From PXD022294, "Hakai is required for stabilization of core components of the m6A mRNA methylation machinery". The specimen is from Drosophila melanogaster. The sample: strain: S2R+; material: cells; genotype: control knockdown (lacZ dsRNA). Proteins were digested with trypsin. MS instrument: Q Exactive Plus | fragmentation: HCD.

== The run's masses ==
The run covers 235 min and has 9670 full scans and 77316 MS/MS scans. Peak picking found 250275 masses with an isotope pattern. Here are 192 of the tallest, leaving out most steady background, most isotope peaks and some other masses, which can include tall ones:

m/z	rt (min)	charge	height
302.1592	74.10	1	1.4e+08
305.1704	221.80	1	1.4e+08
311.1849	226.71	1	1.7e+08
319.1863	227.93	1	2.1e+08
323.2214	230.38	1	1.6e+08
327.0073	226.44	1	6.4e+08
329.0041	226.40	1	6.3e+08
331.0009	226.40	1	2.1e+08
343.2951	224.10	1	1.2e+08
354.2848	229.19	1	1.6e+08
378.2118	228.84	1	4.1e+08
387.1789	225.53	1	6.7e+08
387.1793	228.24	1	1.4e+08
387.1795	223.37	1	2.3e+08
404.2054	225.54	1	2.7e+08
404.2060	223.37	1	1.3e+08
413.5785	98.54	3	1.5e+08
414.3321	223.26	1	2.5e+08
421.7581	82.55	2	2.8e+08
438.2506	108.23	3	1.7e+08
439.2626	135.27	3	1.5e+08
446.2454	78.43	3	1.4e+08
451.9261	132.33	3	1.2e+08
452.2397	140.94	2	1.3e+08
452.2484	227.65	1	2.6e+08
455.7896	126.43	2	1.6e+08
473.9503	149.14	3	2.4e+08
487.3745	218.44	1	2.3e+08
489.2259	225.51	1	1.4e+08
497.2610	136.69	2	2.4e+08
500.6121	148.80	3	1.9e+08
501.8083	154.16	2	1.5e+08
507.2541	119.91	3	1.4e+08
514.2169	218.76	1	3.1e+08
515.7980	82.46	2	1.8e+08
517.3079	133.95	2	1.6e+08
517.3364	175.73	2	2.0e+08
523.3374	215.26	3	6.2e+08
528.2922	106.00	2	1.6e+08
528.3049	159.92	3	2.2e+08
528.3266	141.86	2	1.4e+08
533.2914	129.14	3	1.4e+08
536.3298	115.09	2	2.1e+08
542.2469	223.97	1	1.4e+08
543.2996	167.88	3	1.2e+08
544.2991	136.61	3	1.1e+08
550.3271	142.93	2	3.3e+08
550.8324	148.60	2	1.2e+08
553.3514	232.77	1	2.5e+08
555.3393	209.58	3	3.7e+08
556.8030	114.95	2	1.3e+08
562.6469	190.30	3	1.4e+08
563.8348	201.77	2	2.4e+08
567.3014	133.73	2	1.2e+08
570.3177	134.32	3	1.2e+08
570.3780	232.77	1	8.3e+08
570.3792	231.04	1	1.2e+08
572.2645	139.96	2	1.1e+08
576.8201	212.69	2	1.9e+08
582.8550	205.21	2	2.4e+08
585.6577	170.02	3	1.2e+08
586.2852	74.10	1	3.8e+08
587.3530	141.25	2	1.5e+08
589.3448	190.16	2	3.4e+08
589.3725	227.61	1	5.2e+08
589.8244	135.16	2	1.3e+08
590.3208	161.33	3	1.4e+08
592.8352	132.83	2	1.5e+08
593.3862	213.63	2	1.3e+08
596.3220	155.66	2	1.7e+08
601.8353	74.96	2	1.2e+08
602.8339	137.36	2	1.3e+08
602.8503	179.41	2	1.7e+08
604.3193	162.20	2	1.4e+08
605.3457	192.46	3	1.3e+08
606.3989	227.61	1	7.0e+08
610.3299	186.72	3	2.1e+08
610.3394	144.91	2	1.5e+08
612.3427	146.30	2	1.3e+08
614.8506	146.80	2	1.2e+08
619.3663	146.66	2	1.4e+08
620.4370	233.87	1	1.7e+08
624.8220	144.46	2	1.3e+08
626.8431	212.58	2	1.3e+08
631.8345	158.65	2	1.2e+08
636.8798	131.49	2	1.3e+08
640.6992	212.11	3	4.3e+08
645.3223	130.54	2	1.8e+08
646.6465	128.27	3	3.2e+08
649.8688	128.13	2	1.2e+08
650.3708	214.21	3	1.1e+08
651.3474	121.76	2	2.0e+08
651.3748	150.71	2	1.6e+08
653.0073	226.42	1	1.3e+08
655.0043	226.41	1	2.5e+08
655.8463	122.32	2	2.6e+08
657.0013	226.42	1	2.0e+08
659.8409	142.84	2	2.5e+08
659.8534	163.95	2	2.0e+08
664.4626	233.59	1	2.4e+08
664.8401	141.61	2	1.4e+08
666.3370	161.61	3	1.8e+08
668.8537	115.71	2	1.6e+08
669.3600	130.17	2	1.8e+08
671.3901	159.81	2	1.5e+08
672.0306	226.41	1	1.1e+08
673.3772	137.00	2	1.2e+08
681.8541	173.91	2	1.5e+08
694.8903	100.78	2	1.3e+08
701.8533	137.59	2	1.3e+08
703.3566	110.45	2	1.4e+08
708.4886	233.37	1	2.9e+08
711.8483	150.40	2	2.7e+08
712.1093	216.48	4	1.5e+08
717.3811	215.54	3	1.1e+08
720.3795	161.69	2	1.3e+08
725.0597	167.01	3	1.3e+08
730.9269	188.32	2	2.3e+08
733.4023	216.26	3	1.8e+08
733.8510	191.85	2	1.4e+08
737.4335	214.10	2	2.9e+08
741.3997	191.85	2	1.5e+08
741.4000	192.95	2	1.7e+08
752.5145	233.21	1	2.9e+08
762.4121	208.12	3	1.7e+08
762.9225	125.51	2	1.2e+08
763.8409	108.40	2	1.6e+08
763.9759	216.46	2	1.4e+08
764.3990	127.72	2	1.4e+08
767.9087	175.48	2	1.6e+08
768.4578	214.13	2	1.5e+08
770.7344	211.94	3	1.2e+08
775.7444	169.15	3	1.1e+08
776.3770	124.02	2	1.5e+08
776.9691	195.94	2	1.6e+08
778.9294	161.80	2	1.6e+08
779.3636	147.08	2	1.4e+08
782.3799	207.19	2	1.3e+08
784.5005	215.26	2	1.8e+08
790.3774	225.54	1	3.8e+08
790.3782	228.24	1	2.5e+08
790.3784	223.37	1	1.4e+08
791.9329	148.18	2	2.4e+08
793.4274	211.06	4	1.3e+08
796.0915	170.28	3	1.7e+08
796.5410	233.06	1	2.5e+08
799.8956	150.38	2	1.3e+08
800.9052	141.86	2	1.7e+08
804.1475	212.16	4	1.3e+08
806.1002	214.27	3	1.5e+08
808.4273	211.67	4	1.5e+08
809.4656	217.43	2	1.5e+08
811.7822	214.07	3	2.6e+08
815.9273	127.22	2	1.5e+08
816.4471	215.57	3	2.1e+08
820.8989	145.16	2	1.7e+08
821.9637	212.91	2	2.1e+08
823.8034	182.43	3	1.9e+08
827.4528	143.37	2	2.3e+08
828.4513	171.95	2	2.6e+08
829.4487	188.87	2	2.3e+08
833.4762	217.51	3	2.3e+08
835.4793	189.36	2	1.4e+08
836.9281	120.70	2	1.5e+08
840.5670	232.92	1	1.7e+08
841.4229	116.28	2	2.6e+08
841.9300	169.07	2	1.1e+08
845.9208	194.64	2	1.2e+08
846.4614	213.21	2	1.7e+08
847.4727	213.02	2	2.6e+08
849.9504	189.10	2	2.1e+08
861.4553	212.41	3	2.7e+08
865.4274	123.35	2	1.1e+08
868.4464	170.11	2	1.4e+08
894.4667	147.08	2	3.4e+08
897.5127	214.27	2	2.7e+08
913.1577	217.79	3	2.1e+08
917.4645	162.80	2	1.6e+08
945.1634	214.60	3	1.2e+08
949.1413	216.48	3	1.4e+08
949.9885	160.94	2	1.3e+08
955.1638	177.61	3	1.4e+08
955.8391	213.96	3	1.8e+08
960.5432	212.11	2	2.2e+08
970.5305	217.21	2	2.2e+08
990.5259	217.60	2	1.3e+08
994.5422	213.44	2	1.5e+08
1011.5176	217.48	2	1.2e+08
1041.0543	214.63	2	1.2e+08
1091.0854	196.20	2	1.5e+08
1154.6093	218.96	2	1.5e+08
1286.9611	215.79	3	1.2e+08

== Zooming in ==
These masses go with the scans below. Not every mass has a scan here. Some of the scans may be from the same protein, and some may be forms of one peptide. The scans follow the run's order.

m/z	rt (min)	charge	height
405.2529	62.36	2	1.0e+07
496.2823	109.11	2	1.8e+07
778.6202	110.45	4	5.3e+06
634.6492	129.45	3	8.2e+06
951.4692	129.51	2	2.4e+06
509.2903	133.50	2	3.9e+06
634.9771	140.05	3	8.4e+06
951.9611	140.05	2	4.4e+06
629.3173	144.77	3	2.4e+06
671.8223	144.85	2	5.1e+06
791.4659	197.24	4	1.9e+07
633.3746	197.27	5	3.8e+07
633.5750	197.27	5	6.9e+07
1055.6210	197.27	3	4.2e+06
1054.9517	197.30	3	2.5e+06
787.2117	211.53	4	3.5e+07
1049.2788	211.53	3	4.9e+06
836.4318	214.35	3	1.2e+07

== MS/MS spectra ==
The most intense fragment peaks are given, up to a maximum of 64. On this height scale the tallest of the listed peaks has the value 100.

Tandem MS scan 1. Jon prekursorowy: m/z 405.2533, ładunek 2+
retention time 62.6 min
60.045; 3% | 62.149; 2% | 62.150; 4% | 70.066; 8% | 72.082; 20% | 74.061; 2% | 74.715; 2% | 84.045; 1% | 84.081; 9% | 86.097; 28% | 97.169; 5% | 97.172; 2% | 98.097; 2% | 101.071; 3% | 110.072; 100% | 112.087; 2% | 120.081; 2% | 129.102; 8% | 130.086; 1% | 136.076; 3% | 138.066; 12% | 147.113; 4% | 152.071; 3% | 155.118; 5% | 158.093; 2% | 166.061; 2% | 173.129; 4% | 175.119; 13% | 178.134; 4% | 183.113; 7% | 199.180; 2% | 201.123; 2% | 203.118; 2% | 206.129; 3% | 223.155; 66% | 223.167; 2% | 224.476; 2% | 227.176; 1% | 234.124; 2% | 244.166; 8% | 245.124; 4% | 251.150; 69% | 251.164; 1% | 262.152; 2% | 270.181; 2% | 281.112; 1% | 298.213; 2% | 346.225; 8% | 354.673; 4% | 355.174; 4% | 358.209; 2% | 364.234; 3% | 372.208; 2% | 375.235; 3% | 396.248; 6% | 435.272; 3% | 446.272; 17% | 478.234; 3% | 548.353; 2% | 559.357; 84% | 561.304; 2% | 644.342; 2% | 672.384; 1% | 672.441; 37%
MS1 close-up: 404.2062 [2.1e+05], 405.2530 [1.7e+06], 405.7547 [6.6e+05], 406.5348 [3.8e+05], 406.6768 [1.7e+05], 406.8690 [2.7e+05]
Assigned peaks: y1 (175.119); y2 (262.152); y3 (375.235); y4 (446.272); y5 (559.357); y6 (672.441); b2 (251.150); b3 (364.234); b4 (435.272); b5 (548.353); y1-NH3 (158.093); y2-NH3 (245.124); y3-NH3 (358.209); b3-H2O (346.225); a2 (223.155); p-H2O(2+) (396.248); internal-IS-CO (173.129); internal-IS-H2O (183.113); internal-LL-CO (199.180); internal-IS (201.123); internal-LL (227.176); internal-LLA (298.213); imm S (60.045); imm L/I (86.097); imm H (110.072); imm R-NH3 (112.087)
Proposed sequence: HLLAISR - 99%
Protein: Methionine--tRNA ligase, cytoplasmic (MetRS, A1ZBE9)

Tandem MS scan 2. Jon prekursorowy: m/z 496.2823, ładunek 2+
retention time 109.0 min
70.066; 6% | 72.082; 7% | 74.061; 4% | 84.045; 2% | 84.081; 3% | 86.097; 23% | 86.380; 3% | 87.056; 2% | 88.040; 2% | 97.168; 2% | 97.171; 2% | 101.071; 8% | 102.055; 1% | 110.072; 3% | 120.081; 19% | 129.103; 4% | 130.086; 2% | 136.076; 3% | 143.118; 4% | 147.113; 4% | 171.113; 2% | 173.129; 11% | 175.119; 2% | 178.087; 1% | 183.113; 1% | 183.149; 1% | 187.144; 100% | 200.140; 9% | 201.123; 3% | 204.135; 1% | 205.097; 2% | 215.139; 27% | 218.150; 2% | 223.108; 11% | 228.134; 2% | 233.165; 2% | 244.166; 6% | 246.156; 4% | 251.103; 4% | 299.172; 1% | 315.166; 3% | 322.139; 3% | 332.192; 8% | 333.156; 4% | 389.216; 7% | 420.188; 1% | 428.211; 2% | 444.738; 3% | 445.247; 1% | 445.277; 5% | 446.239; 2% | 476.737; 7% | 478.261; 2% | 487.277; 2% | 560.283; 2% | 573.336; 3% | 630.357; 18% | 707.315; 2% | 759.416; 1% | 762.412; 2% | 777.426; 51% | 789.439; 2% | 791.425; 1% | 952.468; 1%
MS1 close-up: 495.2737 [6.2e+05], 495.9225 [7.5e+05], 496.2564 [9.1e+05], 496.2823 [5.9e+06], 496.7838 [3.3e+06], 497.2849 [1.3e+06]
Assigned peaks: y1 (147.113); y2 (218.150); y3 (332.192); y4 (445.277); y5 (573.336); y6 (630.357); y7 (777.426); y7(2+) (389.216); b2 (215.139); y1-H2O (129.103); y1-NH3 (130.086); y2-H2O (200.140); y2-NH3 (201.123); y3-NH3 (315.166); a1 (74.061); a2 (187.144); p-H2O(2+) (487.277); internal-FG (205.097); internal-LN (228.134); internal-GQL (299.172); internal-FGQ (333.156); internal-LFGQ (446.239); imm Q-NH3 (84.045); imm K-NH3 (84.081); imm L/I (86.097); imm N (87.056); imm Q (101.071); imm F (120.081)
Proposed sequence: TLFGQLNAK - 99%
Protein: Methionine--tRNA ligase, cytoplasmic (MetRS, A1ZBE9)

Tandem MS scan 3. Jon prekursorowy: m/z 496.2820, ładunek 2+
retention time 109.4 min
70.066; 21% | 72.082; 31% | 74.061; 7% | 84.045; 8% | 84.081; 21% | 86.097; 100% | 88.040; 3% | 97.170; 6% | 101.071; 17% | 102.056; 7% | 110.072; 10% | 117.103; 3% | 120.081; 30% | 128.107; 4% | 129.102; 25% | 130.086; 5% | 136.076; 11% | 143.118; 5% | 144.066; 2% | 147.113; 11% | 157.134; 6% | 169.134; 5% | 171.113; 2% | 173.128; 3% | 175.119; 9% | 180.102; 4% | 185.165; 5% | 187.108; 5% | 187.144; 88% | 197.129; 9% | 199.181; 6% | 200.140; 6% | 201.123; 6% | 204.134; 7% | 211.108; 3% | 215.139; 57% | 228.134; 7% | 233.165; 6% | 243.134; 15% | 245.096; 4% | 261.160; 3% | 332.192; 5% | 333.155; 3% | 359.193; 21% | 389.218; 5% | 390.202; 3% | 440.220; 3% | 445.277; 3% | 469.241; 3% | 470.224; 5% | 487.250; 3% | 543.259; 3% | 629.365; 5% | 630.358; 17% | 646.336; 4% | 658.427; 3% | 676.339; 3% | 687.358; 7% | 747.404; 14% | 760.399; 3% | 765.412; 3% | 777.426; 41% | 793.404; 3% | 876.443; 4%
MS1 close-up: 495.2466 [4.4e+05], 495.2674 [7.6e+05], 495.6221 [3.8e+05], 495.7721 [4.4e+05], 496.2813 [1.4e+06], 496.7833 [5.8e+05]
Same precursor as scan 2 and at about the same time. Shared peaks include that scan's b2, y1, y3, y4, y6, y7 and y7(2+).
Assigned peaks: y1 (147.113); y3 (332.192); y4 (445.277); y6 (630.358); y7 (777.426); y7(2+) (389.218); b2 (215.139); y1-H2O (129.102); y1-NH3 (130.086); y2-H2O (200.140); y2-NH3 (201.123); y7-NH3 (760.399); b2-H2O (197.129); a1 (74.061); a2 (187.144); internal-LN (228.134); internal-LF-CO (233.165); internal-LF (261.160); internal-FGQ (333.155); imm Q-NH3 (84.045); imm K-NH3 (84.081); imm L/I (86.097); imm Q (101.071); imm F (120.081)
Proposed sequence: TLFGQLNAK - 99%
Protein: Methionine--tRNA ligase, cytoplasmic (MetRS, A1ZBE9)

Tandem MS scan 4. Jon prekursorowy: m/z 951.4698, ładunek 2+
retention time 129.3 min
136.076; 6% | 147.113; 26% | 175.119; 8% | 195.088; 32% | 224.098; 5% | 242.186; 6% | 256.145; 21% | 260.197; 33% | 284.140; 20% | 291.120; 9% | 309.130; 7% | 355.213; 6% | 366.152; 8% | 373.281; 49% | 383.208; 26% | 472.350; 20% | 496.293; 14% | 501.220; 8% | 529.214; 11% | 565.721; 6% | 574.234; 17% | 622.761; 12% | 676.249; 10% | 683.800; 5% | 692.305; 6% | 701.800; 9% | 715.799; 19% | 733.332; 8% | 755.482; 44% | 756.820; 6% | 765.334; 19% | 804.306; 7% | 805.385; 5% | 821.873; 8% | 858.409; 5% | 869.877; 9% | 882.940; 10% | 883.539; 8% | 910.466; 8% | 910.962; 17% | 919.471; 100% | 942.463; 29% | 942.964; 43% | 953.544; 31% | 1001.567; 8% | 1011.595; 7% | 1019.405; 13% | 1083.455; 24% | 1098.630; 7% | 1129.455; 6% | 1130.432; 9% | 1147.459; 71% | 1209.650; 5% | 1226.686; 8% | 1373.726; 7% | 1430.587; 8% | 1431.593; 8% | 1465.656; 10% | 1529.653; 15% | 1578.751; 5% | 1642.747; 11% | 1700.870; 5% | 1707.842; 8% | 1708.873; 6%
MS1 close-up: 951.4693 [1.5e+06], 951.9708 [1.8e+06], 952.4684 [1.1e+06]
Assigned peaks: y1 (147.113); y2 (260.197); y3 (373.281); y4 (472.350); y6 (755.482); y7 (883.539); y8 (1011.595); y9 (1098.630); y10 (1226.686); y11 (1373.726); y14 (1707.842); y15(2+) (882.940); b2 (195.088); b3 (309.130); b4 (366.152); b5 (529.214); b6 (676.249); b7 (804.306); b9 (1019.405); b10 (1147.459); b10(2+) (574.234); b11(2+) (622.761); b12 (1430.587); b12(2+) (715.799); b13 (1529.653); b13(2+) (765.334); b14 (1642.747); b14(2+) (821.873); y2-H2O (242.186); y10-NH3 (1209.650); y15-CH4SO (1700.870); b3-H2O (291.120); b10-CH4SO (1083.455); b10-H2O (1129.455); b10-NH3 (1130.432); b10-NH3(2+) (565.721); b13-CH4SO (1465.656); b13-NH3(2+) (756.820); b14-CH4SO (1578.751); a5 (501.220); p-CH4SO(2+) (919.471); p-H2O(2+) (942.463); p-NH3(2+) (942.964); internal-PW-CO (256.145); internal-PW (284.140); internal-PWV (383.208); internal-PWVL (496.293); imm Y (136.076); b12 isotope (1431.593)
Proposed sequence: HGNGYM[Oxidation]QSQQPWVLLK - 99%
Protein: Methionine--tRNA ligase, cytoplasmic (MetRS, A1ZBE9)

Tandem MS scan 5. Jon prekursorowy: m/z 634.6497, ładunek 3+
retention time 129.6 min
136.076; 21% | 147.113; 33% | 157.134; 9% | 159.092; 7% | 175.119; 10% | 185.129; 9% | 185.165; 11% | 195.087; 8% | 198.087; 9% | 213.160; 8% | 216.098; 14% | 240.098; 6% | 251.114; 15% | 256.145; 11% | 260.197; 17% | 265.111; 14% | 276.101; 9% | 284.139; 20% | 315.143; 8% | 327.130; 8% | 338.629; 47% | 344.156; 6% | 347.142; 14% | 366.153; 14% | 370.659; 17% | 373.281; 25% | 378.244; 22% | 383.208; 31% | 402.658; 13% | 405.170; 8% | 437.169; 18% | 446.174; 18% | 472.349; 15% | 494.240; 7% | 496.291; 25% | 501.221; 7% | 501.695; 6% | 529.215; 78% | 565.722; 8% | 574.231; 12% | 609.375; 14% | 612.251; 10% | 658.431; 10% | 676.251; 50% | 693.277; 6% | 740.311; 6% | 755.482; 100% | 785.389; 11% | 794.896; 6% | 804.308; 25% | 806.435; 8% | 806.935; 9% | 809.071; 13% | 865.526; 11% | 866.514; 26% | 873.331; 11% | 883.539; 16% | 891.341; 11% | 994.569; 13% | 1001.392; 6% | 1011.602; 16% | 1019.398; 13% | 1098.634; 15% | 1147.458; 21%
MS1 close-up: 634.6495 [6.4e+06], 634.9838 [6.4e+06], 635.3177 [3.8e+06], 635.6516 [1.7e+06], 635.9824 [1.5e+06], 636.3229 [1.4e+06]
Same neutral mass as scan 4, in a different charge state and at about the same time. Shared peaks include scan 4's y1, y2, y3, y4, y6, y7, y8 and y9.
Assigned peaks: y1 (147.113); y2 (260.197); y3 (373.281); y4 (472.349); y5 (658.431); y6 (755.482); y6(2+) (378.244); y7 (883.539); y8 (1011.602); y9 (1098.634); b2 (195.087); b4 (366.153); b5 (529.215); b5(2+) (265.111); b6 (676.251); b6(2+) (338.629); b7 (804.308); b7(2+) (402.658); b8 (891.341); b8(2+) (446.174); b9 (1019.398); b10 (1147.458); b10(2+) (574.231); y7-NH3 (866.514); y8-NH3 (994.569); b6-CH4SO (612.251); b7-CH4SO (740.311); b8-H2O (873.331); b8-H2O(2+) (437.169); b9-H2O (1001.392); b9-NH3(2+) (501.695); b10-NH3(2+) (565.722); a5 (501.221); internal-VL-CO (185.165); internal-QS-H2O (198.087); internal-VL (213.160); internal-QS (216.098); internal-PW-CO (256.145); internal-M[Oxidation]Q (276.101); internal-PW (284.139); internal-QSQ (344.156); internal-PWV (383.208); internal-PWVL (496.291); internal-PWVLL (609.375); imm Y (136.076); imm W (159.092)
Proposed sequence: HGNGYM[Oxidation]QSQQPWVLLK - 99%
Protein: Methionine--tRNA ligase, cytoplasmic (MetRS, A1ZBE9)

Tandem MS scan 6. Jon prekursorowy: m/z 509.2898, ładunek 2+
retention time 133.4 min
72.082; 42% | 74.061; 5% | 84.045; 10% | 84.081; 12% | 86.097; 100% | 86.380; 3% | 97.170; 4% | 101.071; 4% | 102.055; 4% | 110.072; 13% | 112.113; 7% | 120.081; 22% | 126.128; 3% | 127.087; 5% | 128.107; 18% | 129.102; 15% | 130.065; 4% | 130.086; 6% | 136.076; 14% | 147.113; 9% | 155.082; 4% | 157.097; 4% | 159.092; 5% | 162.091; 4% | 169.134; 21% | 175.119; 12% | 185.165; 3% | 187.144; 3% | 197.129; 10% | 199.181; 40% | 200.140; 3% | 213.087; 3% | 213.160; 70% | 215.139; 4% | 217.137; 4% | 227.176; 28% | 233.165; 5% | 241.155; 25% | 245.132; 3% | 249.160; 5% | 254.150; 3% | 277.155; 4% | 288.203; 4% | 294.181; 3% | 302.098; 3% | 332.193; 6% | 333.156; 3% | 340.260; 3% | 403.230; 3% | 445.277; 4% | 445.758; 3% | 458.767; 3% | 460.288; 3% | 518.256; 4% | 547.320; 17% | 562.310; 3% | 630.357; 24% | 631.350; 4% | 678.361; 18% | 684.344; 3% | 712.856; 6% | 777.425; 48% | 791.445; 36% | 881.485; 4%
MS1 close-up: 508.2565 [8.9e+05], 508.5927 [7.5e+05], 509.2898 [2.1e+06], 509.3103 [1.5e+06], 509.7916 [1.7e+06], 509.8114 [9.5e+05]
Relative to scan 2, this peptide measures about 26.01 Da heavier. Shared peaks include scan 2's y1, y3, y4, y6 and y7. Shifted by that mass: scan 2's b2 to 241.155.
Assigned peaks: y1 (147.113); y3 (332.193); y4 (445.277); y6 (630.357); y7 (777.425); y8(2+) (445.758); b2 (241.155); y1-H2O (129.102); y1-NH3 (130.086); y2-H2O (200.140); a2 (213.160); internal-FGQ (333.156); imm T (74.061); imm Q-NH3 (84.045); imm K-NH3 (84.081); imm L/I (86.097); imm Q (101.071); imm F (120.081)
Proposed sequence: [Delta:H(2)C(2)]-TLFGQLNAK - 65% or something else - 35%
Protein: Methionine--tRNA ligase, cytoplasmic (MetRS, A1ZBE9), if the peptide is right

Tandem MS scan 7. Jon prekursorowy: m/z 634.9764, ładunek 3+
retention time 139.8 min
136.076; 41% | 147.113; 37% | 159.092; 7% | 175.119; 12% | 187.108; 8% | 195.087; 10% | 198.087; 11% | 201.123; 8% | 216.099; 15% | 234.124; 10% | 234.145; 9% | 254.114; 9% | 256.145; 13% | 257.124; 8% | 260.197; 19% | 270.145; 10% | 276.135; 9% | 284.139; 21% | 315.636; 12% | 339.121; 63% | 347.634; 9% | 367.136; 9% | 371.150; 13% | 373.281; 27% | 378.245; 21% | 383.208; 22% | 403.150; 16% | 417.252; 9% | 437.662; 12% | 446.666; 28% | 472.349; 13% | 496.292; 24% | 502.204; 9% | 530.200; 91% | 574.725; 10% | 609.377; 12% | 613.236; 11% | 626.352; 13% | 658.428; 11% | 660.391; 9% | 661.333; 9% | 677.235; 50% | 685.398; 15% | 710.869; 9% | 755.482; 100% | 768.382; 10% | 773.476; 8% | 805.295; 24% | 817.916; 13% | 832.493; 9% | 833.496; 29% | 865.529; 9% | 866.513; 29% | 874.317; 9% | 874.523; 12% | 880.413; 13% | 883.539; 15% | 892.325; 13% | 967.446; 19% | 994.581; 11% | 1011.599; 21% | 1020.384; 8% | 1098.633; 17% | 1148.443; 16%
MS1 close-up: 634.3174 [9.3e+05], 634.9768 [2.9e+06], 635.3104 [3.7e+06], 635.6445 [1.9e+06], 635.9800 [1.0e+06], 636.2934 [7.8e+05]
Relative to scan 5, this peptide measures about 0.98 Da heavier. The peaks in common include that scan's y3, y4, y5, y6, y6(2+), y7, y8 and y9. Shifted by that mass, divided by the ion's charge: scan 5's b4 to 367.136, b5 to 530.200, b6 to 677.235, b6(2+) to 339.121, b7 to 805.295.
Assigned peaks: y1 (147.113); y2 (260.197); y3 (373.281); y4 (472.349); y5 (658.428); y6 (755.482); y6(2+) (378.245); y7 (883.539); y8 (1011.599); y9 (1098.633); b2 (195.087); b4 (367.136); b5 (530.200); b6 (677.235); b6(2+) (339.121); b7 (805.295); b7(2+) (403.150); b8 (892.325); b8(2+) (446.666); b9 (1020.384); b10 (1148.443); b10(2+) (574.725); y7-NH3 (866.513); y8-NH3 (994.581); b6-CH4SO (613.236); b8-H2O (874.317); b8-H2O(2+) (437.662); a5 (502.204); internal-QS-H2O (198.087); internal-QS (216.099); internal-PW-CO (256.145); internal-QQ (257.124); internal-PW (284.139); internal-PWV (383.208); internal-PWVL (496.292); internal-PWVLL (609.377); imm Y (136.076); imm W (159.092)
Proposed sequence: HGN[Deamidated]GYM[Oxidation]QSQQPWVLLK - 95%
Protein: Methionine--tRNA ligase, cytoplasmic (MetRS, A1ZBE9)

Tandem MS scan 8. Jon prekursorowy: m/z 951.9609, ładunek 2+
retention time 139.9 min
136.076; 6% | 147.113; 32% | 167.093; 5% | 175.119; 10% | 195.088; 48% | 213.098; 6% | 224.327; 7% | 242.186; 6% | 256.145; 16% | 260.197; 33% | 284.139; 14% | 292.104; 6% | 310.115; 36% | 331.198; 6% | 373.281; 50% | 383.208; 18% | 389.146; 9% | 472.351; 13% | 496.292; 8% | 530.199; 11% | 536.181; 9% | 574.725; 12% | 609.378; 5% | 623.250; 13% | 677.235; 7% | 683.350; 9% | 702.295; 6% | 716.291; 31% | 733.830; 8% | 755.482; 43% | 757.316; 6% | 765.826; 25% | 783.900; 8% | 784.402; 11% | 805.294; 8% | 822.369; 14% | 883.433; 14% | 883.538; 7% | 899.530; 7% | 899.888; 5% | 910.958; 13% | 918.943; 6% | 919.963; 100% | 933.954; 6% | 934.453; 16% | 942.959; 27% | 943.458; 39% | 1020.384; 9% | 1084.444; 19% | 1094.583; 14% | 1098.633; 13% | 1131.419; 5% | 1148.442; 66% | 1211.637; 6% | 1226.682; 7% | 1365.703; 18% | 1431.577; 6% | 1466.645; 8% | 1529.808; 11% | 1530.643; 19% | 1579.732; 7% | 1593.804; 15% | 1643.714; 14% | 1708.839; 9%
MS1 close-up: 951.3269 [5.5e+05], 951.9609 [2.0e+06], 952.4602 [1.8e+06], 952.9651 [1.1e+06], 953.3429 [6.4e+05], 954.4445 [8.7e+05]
Same neutral mass as scan 7, in a different charge state and at about the same time. Shared peaks include that scan's b10(2+), y1, y2, y3, y4, y6, y7 and y9.
Assigned peaks: y1 (147.113); y2 (260.197); y3 (373.281); y4 (472.351); y6 (755.482); y7 (883.538); y9 (1098.633); y10 (1226.682); y13 (1593.804); y14 (1708.839); y15(2+) (883.433); b2 (195.088); b3 (310.115); b5 (530.199); b6 (677.235); b7 (805.294); b9 (1020.384); b10 (1148.442); b10(2+) (574.725); b11(2+) (623.250); b12 (1431.577); b12(2+) (716.291); b13 (1530.643); b13(2+) (765.826); b14 (1643.714); b14(2+) (822.369); y2-H2O (242.186); y13-CH4SO (1529.808); b3-H2O (292.104); b10-CH4SO (1084.444); b10-NH3 (1131.419); b13-CH4SO (1466.645); b13-NH3(2+) (757.316); b14-CH4SO (1579.732); a2 (167.093); p-CH4SO(2+) (919.963); p-H2O(2+) (942.959); internal-PW-CO (256.145); internal-PW (284.139); internal-PWV (383.208); internal-PWVL (496.292); internal-PWVLL (609.378); imm Y (136.076); p-H2O(2+) isotope (943.458)
Proposed sequence: HGN[Deamidated]GYM[Oxidation]QSQQPWVLLK - 99%
Protein: Methionine--tRNA ligase, cytoplasmic (MetRS, A1ZBE9)

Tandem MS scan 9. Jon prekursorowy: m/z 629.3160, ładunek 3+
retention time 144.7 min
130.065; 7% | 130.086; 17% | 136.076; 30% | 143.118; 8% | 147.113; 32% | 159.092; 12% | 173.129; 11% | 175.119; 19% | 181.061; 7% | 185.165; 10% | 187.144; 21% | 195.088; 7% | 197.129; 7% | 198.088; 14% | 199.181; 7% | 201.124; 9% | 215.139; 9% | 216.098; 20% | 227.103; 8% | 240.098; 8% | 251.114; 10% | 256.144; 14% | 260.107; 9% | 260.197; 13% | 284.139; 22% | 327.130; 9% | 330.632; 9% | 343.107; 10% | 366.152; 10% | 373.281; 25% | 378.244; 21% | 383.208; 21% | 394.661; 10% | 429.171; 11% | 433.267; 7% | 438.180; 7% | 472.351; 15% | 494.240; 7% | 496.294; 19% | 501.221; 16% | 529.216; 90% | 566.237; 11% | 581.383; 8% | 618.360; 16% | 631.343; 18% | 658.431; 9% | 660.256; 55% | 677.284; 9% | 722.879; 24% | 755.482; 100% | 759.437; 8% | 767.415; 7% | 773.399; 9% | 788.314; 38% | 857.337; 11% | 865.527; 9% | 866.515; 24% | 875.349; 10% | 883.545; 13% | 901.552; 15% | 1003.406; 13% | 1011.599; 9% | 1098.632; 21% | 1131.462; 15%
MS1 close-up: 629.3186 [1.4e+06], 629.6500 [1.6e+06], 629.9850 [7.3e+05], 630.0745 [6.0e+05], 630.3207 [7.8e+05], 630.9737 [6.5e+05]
Relative to scan 4, this peptide measures about 16.00 Da lighter. Recurring here: scan 4's y1, y2, y3, y4, y6, y7, y8 and y9. Moved by the same mass, divided by the ion's charge: that scan's b6 to 660.256, b7 to 788.314, b9 to 1003.406, b10 to 1131.462, b10(2+) to 566.237.
Assigned peaks: y1 (147.113); y2 (260.197); y3 (373.281); y3(2+) (187.144); y4 (472.351); y5 (658.431); y6 (755.482); y6(2+) (378.244); y7 (883.545); y8 (1011.599); y9 (1098.632); b2 (195.088); b4 (366.152); b5 (529.216); b6 (660.256); b6(2+) (330.632); b7 (788.314); b7(2+) (394.661); b8 (875.349); b8(2+) (438.180); b9 (1003.406); b10 (1131.462); b10(2+) (566.237); y1-NH3 (130.086); y7-NH3 (866.515); b8-H2O (857.337); b8-H2O(2+) (429.171); a5 (501.221); internal-QS-H2O (198.088); internal-QS (216.098); internal-PW-CO (256.144); internal-MQ (260.107); internal-PW (284.139); internal-PWV (383.208); internal-PWVL (496.294); imm Y (136.076); imm W (159.092)
Proposed sequence: HGNGYMQSQQPWVLLK - 99%
Protein: Methionine--tRNA ligase, cytoplasmic (MetRS, A1ZBE9)

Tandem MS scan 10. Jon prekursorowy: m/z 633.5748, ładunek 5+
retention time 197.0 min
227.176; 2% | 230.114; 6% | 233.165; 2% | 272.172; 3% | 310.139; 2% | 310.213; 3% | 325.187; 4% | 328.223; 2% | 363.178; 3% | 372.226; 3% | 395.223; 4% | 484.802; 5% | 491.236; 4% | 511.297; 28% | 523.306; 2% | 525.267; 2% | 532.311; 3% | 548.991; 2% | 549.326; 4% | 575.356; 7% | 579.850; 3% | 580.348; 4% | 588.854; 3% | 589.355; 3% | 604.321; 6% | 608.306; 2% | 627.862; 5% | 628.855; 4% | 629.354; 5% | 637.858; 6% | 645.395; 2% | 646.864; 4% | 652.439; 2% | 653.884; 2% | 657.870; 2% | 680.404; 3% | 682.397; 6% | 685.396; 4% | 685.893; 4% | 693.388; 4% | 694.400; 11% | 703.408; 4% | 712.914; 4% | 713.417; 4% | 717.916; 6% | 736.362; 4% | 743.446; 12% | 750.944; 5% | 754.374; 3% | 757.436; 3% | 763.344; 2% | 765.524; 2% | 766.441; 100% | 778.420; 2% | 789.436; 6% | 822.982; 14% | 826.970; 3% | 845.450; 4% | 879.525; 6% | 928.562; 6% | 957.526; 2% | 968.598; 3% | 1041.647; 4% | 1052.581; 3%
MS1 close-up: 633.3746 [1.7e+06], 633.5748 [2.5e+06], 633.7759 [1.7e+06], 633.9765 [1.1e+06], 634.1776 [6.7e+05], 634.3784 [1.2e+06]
Assigned peaks: y5 (575.356); y7 (743.446); y7(2+) (372.226); y9 (928.562); y10 (1041.647); y12(2+) (653.884); y13(2+) (682.397); y14(2+) (717.916); y15(2+) (766.441); y15(3+) (511.297); y16(2+) (822.982); y16(3+) (548.991); y17(2+) (879.525); b2 (230.114); b7 (754.374); b12(2+) (646.864); b13(2+) (703.408); b3-NH3 (310.139); b6-NH3 (608.306); b7-H2O (736.362); b12-H2O(2+) (637.858); b13-H2O(2+) (694.400); b14-H2O(2+) (750.944); internal-LL (227.176); internal-PLV (310.213); internal-PLN (325.187); internal-TLL (328.223); internal-PAGH (363.178); internal-PAGHQ (491.236); internal-PLNAE (525.267); internal-PAGHQI (604.321); y16(3+) isotope (549.326)
Proposed sequence: QTPLNAEKPLVTLLLPAGHQIGKPAPLFAK with an M+1 precursor - 90%
Protein: Methionine--tRNA ligase, cytoplasmic (MetRS, A1ZBE9)

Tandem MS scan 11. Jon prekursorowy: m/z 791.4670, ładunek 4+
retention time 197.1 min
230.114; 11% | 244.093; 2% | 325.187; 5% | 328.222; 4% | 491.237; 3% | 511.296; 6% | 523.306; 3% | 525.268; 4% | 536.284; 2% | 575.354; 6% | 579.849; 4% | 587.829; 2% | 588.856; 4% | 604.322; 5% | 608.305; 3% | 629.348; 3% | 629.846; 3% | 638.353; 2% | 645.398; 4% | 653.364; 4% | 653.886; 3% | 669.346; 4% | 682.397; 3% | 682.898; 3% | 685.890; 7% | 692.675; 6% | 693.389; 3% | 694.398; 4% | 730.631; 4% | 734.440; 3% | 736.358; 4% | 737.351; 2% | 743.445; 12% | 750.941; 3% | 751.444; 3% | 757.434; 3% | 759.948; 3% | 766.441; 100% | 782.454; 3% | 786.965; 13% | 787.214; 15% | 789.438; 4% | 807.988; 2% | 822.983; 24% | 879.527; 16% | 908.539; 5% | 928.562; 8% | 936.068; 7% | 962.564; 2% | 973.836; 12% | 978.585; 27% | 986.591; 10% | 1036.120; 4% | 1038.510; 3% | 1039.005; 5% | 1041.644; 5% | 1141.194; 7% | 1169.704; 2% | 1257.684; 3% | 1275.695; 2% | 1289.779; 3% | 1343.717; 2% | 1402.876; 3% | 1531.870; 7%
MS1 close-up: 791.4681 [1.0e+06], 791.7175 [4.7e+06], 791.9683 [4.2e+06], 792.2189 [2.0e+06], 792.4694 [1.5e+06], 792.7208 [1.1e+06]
Assigned peaks: y5 (575.354); y7 (743.445); y9 (928.562); y10 (1041.644); y11 (1169.704); y12(2+) (653.886); y13(2+) (682.397); y15 (1531.870); y15(2+) (766.441); y15(3+) (511.296); y16(2+) (822.983); y17(2+) (879.527); y18(2+) (936.068); y19(2+) (986.591); y20(2+) (1036.120); y22(2+) (1141.194); y26(3+) (908.539); y28(3+) (978.585); b2 (230.114); b14(2+) (759.948); b5-H2O (536.284); b6-NH3 (608.305); b7-H2O (736.358); b7-NH3 (737.351); b11-NH3(2+) (587.829); b12-NH3 (1275.695); b12-NH3(2+) (638.353); b13-H2O(2+) (694.398); b14-H2O(2+) (750.941); p-H2O(4+) (786.965); p-NH3(4+) (787.214); internal-PLN (325.187); internal-TLL (328.222); internal-PAGHQ (491.237); internal-PLNAE (525.268); internal-PAGHQI (604.322); internal-PLNAEK (653.364); y13(2+) isotope (682.898); b14-H2O(2+) isotope (751.444)
Proposed sequence: QTPLNAEKPLVTLLLPAGHQIGKPAPLFAK - 99%
Protein: Methionine--tRNA ligase, cytoplasmic (MetRS, A1ZBE9)

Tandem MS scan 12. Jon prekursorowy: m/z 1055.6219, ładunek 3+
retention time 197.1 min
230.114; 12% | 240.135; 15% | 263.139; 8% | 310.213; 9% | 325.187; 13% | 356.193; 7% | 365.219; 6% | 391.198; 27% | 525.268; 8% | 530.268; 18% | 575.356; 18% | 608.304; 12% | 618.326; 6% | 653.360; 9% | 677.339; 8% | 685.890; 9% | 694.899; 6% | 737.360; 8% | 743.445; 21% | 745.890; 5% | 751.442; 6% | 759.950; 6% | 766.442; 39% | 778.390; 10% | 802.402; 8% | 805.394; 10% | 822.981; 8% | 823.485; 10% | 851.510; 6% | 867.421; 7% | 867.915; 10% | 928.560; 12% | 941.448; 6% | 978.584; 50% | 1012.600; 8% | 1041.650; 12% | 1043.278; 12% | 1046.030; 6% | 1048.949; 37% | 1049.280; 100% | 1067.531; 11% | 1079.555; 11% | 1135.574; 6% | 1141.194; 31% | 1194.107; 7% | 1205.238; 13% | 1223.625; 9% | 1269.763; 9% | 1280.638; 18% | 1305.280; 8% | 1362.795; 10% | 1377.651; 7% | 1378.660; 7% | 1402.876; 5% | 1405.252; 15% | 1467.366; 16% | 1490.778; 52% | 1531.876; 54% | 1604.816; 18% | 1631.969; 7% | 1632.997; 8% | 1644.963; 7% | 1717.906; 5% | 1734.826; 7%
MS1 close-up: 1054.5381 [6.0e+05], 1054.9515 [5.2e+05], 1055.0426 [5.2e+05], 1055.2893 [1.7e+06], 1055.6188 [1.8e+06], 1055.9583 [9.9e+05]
Assigned peaks: y3 (365.219); y5 (575.356); y7 (743.445); y9 (928.560); y10 (1041.650); y15 (1531.876); y15(2+) (766.442); y16 (1644.963); y16(2+) (822.981); y22(2+) (1141.194); y23(2+) (1205.238); y24(2+) (1269.763); y25(2+) (1305.280); y28(2+) (1467.366); y28(3+) (978.584); b2 (230.114); b14(2+) (759.950); b15 (1631.969); b6-NH3 (608.304); b13-NH3(2+) (694.899); b14-NH3(2+) (751.442); p-H2O(3+) (1048.949); p-NH3(3+) (1049.280); internal-PLV (310.213); internal-PLN (325.187); internal-PLNAE (525.268); internal-PLNAEK (653.360); y16(2+) isotope (823.485)
Proposed sequence: QTPLNAEKPLVTLLLPAGHQIGKPAPLFAK with an M+2 precursor - 90%
Protein: Methionine--tRNA ligase, cytoplasmic (MetRS, A1ZBE9)

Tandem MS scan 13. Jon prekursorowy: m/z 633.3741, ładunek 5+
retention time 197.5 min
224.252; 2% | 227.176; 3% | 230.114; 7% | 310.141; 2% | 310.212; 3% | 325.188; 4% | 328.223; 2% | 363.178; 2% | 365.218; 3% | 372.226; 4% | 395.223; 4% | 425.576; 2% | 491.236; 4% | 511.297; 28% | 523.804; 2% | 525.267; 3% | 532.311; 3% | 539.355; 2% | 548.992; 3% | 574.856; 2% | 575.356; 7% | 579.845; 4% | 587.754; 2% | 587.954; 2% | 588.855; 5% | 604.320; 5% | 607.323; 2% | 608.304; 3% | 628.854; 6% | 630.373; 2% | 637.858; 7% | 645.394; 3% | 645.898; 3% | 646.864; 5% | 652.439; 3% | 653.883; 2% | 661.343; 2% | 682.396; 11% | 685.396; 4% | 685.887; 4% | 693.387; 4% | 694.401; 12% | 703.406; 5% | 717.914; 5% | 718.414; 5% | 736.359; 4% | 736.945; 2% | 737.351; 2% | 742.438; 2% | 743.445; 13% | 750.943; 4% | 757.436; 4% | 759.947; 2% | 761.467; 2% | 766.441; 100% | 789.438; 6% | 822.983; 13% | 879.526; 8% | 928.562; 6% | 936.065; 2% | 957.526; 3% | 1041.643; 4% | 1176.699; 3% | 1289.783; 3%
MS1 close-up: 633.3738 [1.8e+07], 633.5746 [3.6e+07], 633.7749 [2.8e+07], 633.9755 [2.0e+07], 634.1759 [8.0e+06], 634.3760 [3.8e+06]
The same neutral mass as scan 11, at another charge and at about the same time. The peaks in common include scan 11's y10, y12(2+), y13(2+), y15(2+), y15(3+), y16(2+), y17(2+) and y18(2+).
Assigned peaks: y3 (365.218); y5 (575.356); y7 (743.445); y7(2+) (372.226); y9 (928.562); y10 (1041.643); y12(2+) (653.883); y13(2+) (682.396); y14(2+) (717.914); y15(2+) (766.441); y15(3+) (511.297); y16(2+) (822.983); y16(3+) (548.992); y17(2+) (879.526); y18(2+) (936.065); b2 (230.114); b12(2+) (646.864); b13(2+) (703.406); b14(2+) (759.947); b3-NH3 (310.141); b6-H2O (607.323); b6-NH3 (608.304); b7-H2O (736.359); b7-NH3 (737.351); b12-H2O(2+) (637.858); b13-H2O(2+) (694.401); b14-H2O(2+) (750.943); internal-LL (227.176); internal-PLV (310.212); internal-PLN (325.188); internal-TLL (328.223); internal-PAGH (363.178); internal-PAGHQ (491.236); internal-PLNAE (525.267); internal-PAGHQI (604.320); y14(2+) isotope (718.414)
Proposed sequence: QTPLNAEKPLVTLLLPAGHQIGKPAPLFAK - 90%
Protein: Methionine--tRNA ligase, cytoplasmic (MetRS, A1ZBE9)

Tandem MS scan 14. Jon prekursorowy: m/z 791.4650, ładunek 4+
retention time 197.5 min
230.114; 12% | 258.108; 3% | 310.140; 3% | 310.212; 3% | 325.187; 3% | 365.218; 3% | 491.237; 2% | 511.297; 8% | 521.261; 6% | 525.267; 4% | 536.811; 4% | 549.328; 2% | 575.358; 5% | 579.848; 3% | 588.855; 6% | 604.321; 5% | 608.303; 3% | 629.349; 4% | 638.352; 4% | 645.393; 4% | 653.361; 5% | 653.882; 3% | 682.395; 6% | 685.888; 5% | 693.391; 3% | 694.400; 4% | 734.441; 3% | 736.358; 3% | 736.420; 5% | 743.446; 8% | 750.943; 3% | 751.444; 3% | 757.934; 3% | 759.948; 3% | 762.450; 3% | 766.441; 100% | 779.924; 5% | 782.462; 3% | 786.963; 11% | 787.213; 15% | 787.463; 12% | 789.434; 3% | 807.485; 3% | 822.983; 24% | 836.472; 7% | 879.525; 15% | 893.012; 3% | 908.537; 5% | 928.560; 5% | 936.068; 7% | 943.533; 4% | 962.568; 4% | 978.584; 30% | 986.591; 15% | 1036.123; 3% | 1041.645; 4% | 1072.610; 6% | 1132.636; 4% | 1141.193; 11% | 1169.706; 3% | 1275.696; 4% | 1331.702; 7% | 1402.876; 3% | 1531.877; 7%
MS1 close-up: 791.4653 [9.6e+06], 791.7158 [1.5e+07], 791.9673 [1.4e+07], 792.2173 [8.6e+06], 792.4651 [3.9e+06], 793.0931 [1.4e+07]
Same neutral mass as scan 13, in a different charge state and at about the same time. Shared peaks include that scan's y10, y12(2+), y13(2+), y15(2+), y15(3+), y16(2+), y17(2+) and y18(2+).
Assigned peaks: y3 (365.218); y5 (575.358); y7 (743.446); y9 (928.560); y10 (1041.645); y11 (1169.706); y12(2+) (653.882); y13(2+) (682.395); y15 (1531.877); y15(2+) (766.441); y15(3+) (511.297); y16(2+) (822.983); y17(2+) (879.525); y18(2+) (936.068); y19(2+) (986.591); y20(2+) (1036.123); y22(2+) (1141.193); y26(3+) (908.537); y28(3+) (978.584); b2 (230.114); b14(2+) (759.948); y15-NH3(2+) (757.934); b3-NH3 (310.140); b6-NH3 (608.303); b7-H2O (736.358); b12-NH3 (1275.696); b12-NH3(2+) (638.352); b13-H2O(2+) (694.400); b14-H2O(2+) (750.943); p-H2O(4+) (786.963); p-NH3(4+) (787.213); internal-PLV (310.212); internal-PLN (325.187); internal-PAGHQ (491.237); internal-PLNAE (525.267); internal-PAGHQI (604.321); internal-PLNAEK (653.361); b14-H2O(2+) isotope (751.444); p-NH3(4+) isotope (787.463)
Proposed sequence: QTPLNAEKPLVTLLLPAGHQIGKPAPLFAK - 99%
Protein: Methionine--tRNA ligase, cytoplasmic (MetRS, A1ZBE9)

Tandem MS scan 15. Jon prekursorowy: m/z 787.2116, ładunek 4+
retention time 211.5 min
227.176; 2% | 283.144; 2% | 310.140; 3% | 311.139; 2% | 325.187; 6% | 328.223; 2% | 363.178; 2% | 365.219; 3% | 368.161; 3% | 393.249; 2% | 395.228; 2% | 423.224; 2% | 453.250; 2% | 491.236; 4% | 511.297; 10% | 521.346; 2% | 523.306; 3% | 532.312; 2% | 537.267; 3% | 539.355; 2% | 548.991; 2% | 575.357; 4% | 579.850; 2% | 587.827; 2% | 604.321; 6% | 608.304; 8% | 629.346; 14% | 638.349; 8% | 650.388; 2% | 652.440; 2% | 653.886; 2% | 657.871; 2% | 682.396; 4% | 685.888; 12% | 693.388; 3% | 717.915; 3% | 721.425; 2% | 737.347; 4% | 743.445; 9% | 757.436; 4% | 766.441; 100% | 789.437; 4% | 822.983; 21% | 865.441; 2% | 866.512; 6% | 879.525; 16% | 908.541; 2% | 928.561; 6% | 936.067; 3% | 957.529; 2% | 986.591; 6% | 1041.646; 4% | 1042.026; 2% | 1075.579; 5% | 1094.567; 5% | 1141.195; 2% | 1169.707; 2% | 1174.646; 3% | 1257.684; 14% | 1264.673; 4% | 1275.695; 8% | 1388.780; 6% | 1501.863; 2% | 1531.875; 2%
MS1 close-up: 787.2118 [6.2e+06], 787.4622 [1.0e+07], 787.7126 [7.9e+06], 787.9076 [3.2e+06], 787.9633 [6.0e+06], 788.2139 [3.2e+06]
Compared with scan 14, the neutral mass is about 17.01 Da lighter. The peaks in common include scan 14's y15(2+), y15(3+), y16(2+), y17(2+), y18(2+), y19(2+), y22(2+) and y26(3+).
Assigned peaks: y3 (365.219); y5 (575.357); y7 (743.445); y9 (928.561); y10 (1041.646); y11 (1169.707); y12(2+) (653.886); y13(2+) (682.396); y14(2+) (717.915); y15 (1531.875); y15(2+) (766.441); y15(3+) (511.297); y16(2+) (822.983); y16(3+) (548.991); y17(2+) (879.525); y18(2+) (936.067); y19(2+) (986.591); y22(2+) (1141.195); y26(3+) (908.541); b3 (310.140); b4 (423.224); b5 (537.267); b6 (608.304); b7 (737.347); b8 (865.441); b10 (1075.579); b11 (1174.646); b11(2+) (587.827); b12 (1275.695); b12(2+) (638.349); b13 (1388.780); b14 (1501.863); b12-H2O (1257.684); b12-H2O(2+) (629.346); b13-H2O(2+) (685.888); a4 (395.228); internal-LL (227.176); internal-PLN (325.187); internal-TLL (328.223); internal-PAGH (363.178); internal-PAGHQ (491.236); internal-PAGHQI (604.321)
Proposed sequence: [Gln->pyro-Glu]-QTPLNAEKPLVTLLLPAGHQIGKPAPLFAK - 99%
Protein: Methionine--tRNA ligase, cytoplasmic (MetRS, A1ZBE9)

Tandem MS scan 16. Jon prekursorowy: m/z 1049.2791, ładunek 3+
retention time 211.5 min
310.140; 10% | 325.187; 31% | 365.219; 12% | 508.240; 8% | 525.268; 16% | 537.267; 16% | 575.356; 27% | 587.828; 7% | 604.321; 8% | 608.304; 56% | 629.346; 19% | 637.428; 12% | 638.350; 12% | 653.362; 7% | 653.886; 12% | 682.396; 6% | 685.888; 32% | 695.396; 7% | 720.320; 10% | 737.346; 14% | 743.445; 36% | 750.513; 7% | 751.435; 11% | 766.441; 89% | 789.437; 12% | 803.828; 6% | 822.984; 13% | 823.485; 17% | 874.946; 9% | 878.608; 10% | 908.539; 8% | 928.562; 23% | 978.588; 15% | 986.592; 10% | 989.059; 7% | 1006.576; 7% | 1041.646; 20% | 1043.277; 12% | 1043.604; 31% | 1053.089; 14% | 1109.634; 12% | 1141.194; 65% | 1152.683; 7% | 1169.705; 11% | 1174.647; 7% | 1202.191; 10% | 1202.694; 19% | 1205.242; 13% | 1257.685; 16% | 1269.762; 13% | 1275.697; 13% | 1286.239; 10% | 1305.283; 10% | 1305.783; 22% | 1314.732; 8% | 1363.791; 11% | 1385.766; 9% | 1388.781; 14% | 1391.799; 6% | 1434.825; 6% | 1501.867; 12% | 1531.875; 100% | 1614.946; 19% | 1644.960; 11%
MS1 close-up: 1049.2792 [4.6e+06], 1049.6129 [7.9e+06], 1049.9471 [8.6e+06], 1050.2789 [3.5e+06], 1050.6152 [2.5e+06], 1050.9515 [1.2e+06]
The same neutral mass as scan 15, in a different charge state and at about the same time. Recurring here: scan 15's y11, y12(2+), y13(2+), y15, y15(2+), y16(2+), y19(2+) and y22(2+).
Assigned peaks: y3 (365.219); y5 (575.356); y7 (743.445); y9 (928.562); y10 (1041.646); y11 (1169.705); y12(2+) (653.886); y13 (1363.791); y13(2+) (682.396); y14 (1434.825); y15 (1531.875); y15(2+) (766.441); y16 (1644.960); y16(2+) (822.984); y19(2+) (986.592); y22(2+) (1141.194); y23(2+) (1205.242); y24(2+) (1269.762); y25(2+) (1305.283); y28(3+) (978.588); b3 (310.140); b5 (537.267); b6 (608.304); b7 (737.346); b11 (1174.647); b11(2+) (587.828); b12 (1275.697); b12(2+) (638.350); b13 (1388.781); b14 (1501.867); b14(2+) (751.435); b15 (1614.946); b19(2+) (989.059); b20(2+) (1053.089); b21(2+) (1109.634); b23(2+) (1202.191); b25(2+) (1286.239); y11-NH3 (1152.683); b7-NH3 (720.320); b12-H2O (1257.685); b12-H2O(2+) (629.346); b13-H2O(2+) (685.888); p-H2O(3+) (1043.277); p-NH3(3+) (1043.604); internal-PLN (325.187); internal-PLNAE (525.268); internal-PAGHQI (604.321); internal-PLVTLL (637.428); internal-PLNAEK (653.362); y16(2+) isotope (823.485); b23(2+) isotope (1202.694); y25(2+) isotope (1305.783)
Proposed sequence: [Gln->pyro-Glu]-QTPLNAEKPLVTLLLPAGHQIGKPAPLFAK - 99%
Protein: Methionine--tRNA ligase, cytoplasmic (MetRS, A1ZBE9)

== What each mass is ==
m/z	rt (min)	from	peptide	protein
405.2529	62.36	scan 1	HLLAISR	MetRS
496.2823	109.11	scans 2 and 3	TLFGQLNAK	MetRS
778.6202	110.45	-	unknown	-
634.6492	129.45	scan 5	HGNGYM[Oxidation]QSQQPWVLLK	MetRS
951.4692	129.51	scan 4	HGNGYM[Oxidation]QSQQPWVLLK	MetRS
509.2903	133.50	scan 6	[Delta:H(2)C(2)]-TLFGQLNAK (uncertain)	MetRS, if the peptide is right
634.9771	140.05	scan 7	HGN[Deamidated]GYM[Oxidation]QSQQPWVLLK	MetRS
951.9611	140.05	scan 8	HGN[Deamidated]GYM[Oxidation]QSQQPWVLLK	MetRS
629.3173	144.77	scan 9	HGNGYMQSQQPWVLLK	MetRS
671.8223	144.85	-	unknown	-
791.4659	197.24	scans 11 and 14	QTPLNAEKPLVTLLLPAGHQIGKPAPLFAK	MetRS
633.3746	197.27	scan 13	QTPLNAEKPLVTLLLPAGHQIGKPAPLFAK	MetRS
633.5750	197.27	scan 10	QTPLNAEKPLVTLLLPAGHQIGKPAPLFAK with an M+1 precursor	MetRS
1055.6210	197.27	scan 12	QTPLNAEKPLVTLLLPAGHQIGKPAPLFAK with an M+2 precursor	MetRS
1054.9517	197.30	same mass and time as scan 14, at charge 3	QTPLNAEKPLVTLLLPAGHQIGKPAPLFAK	MetRS
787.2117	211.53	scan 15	[Gln->pyro-Glu]-QTPLNAEKPLVTLLLPAGHQIGKPAPLFAK	MetRS
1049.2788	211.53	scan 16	[Gln->pyro-Glu]-QTPLNAEKPLVTLLLPAGHQIGKPAPLFAK	MetRS
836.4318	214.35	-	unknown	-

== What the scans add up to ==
- Scans 1, 2, 3, 4, 5, 7, 8, 9, 10, 11, 12, 13, 14, 15 and 16: 4 peptides of Methionine--tRNA ligase, cytoplasmic (MetRS, A1ZBE9). These scans cover residues 699-721 and 758-796 of its 1022 residues. Scan 6 may belong here too.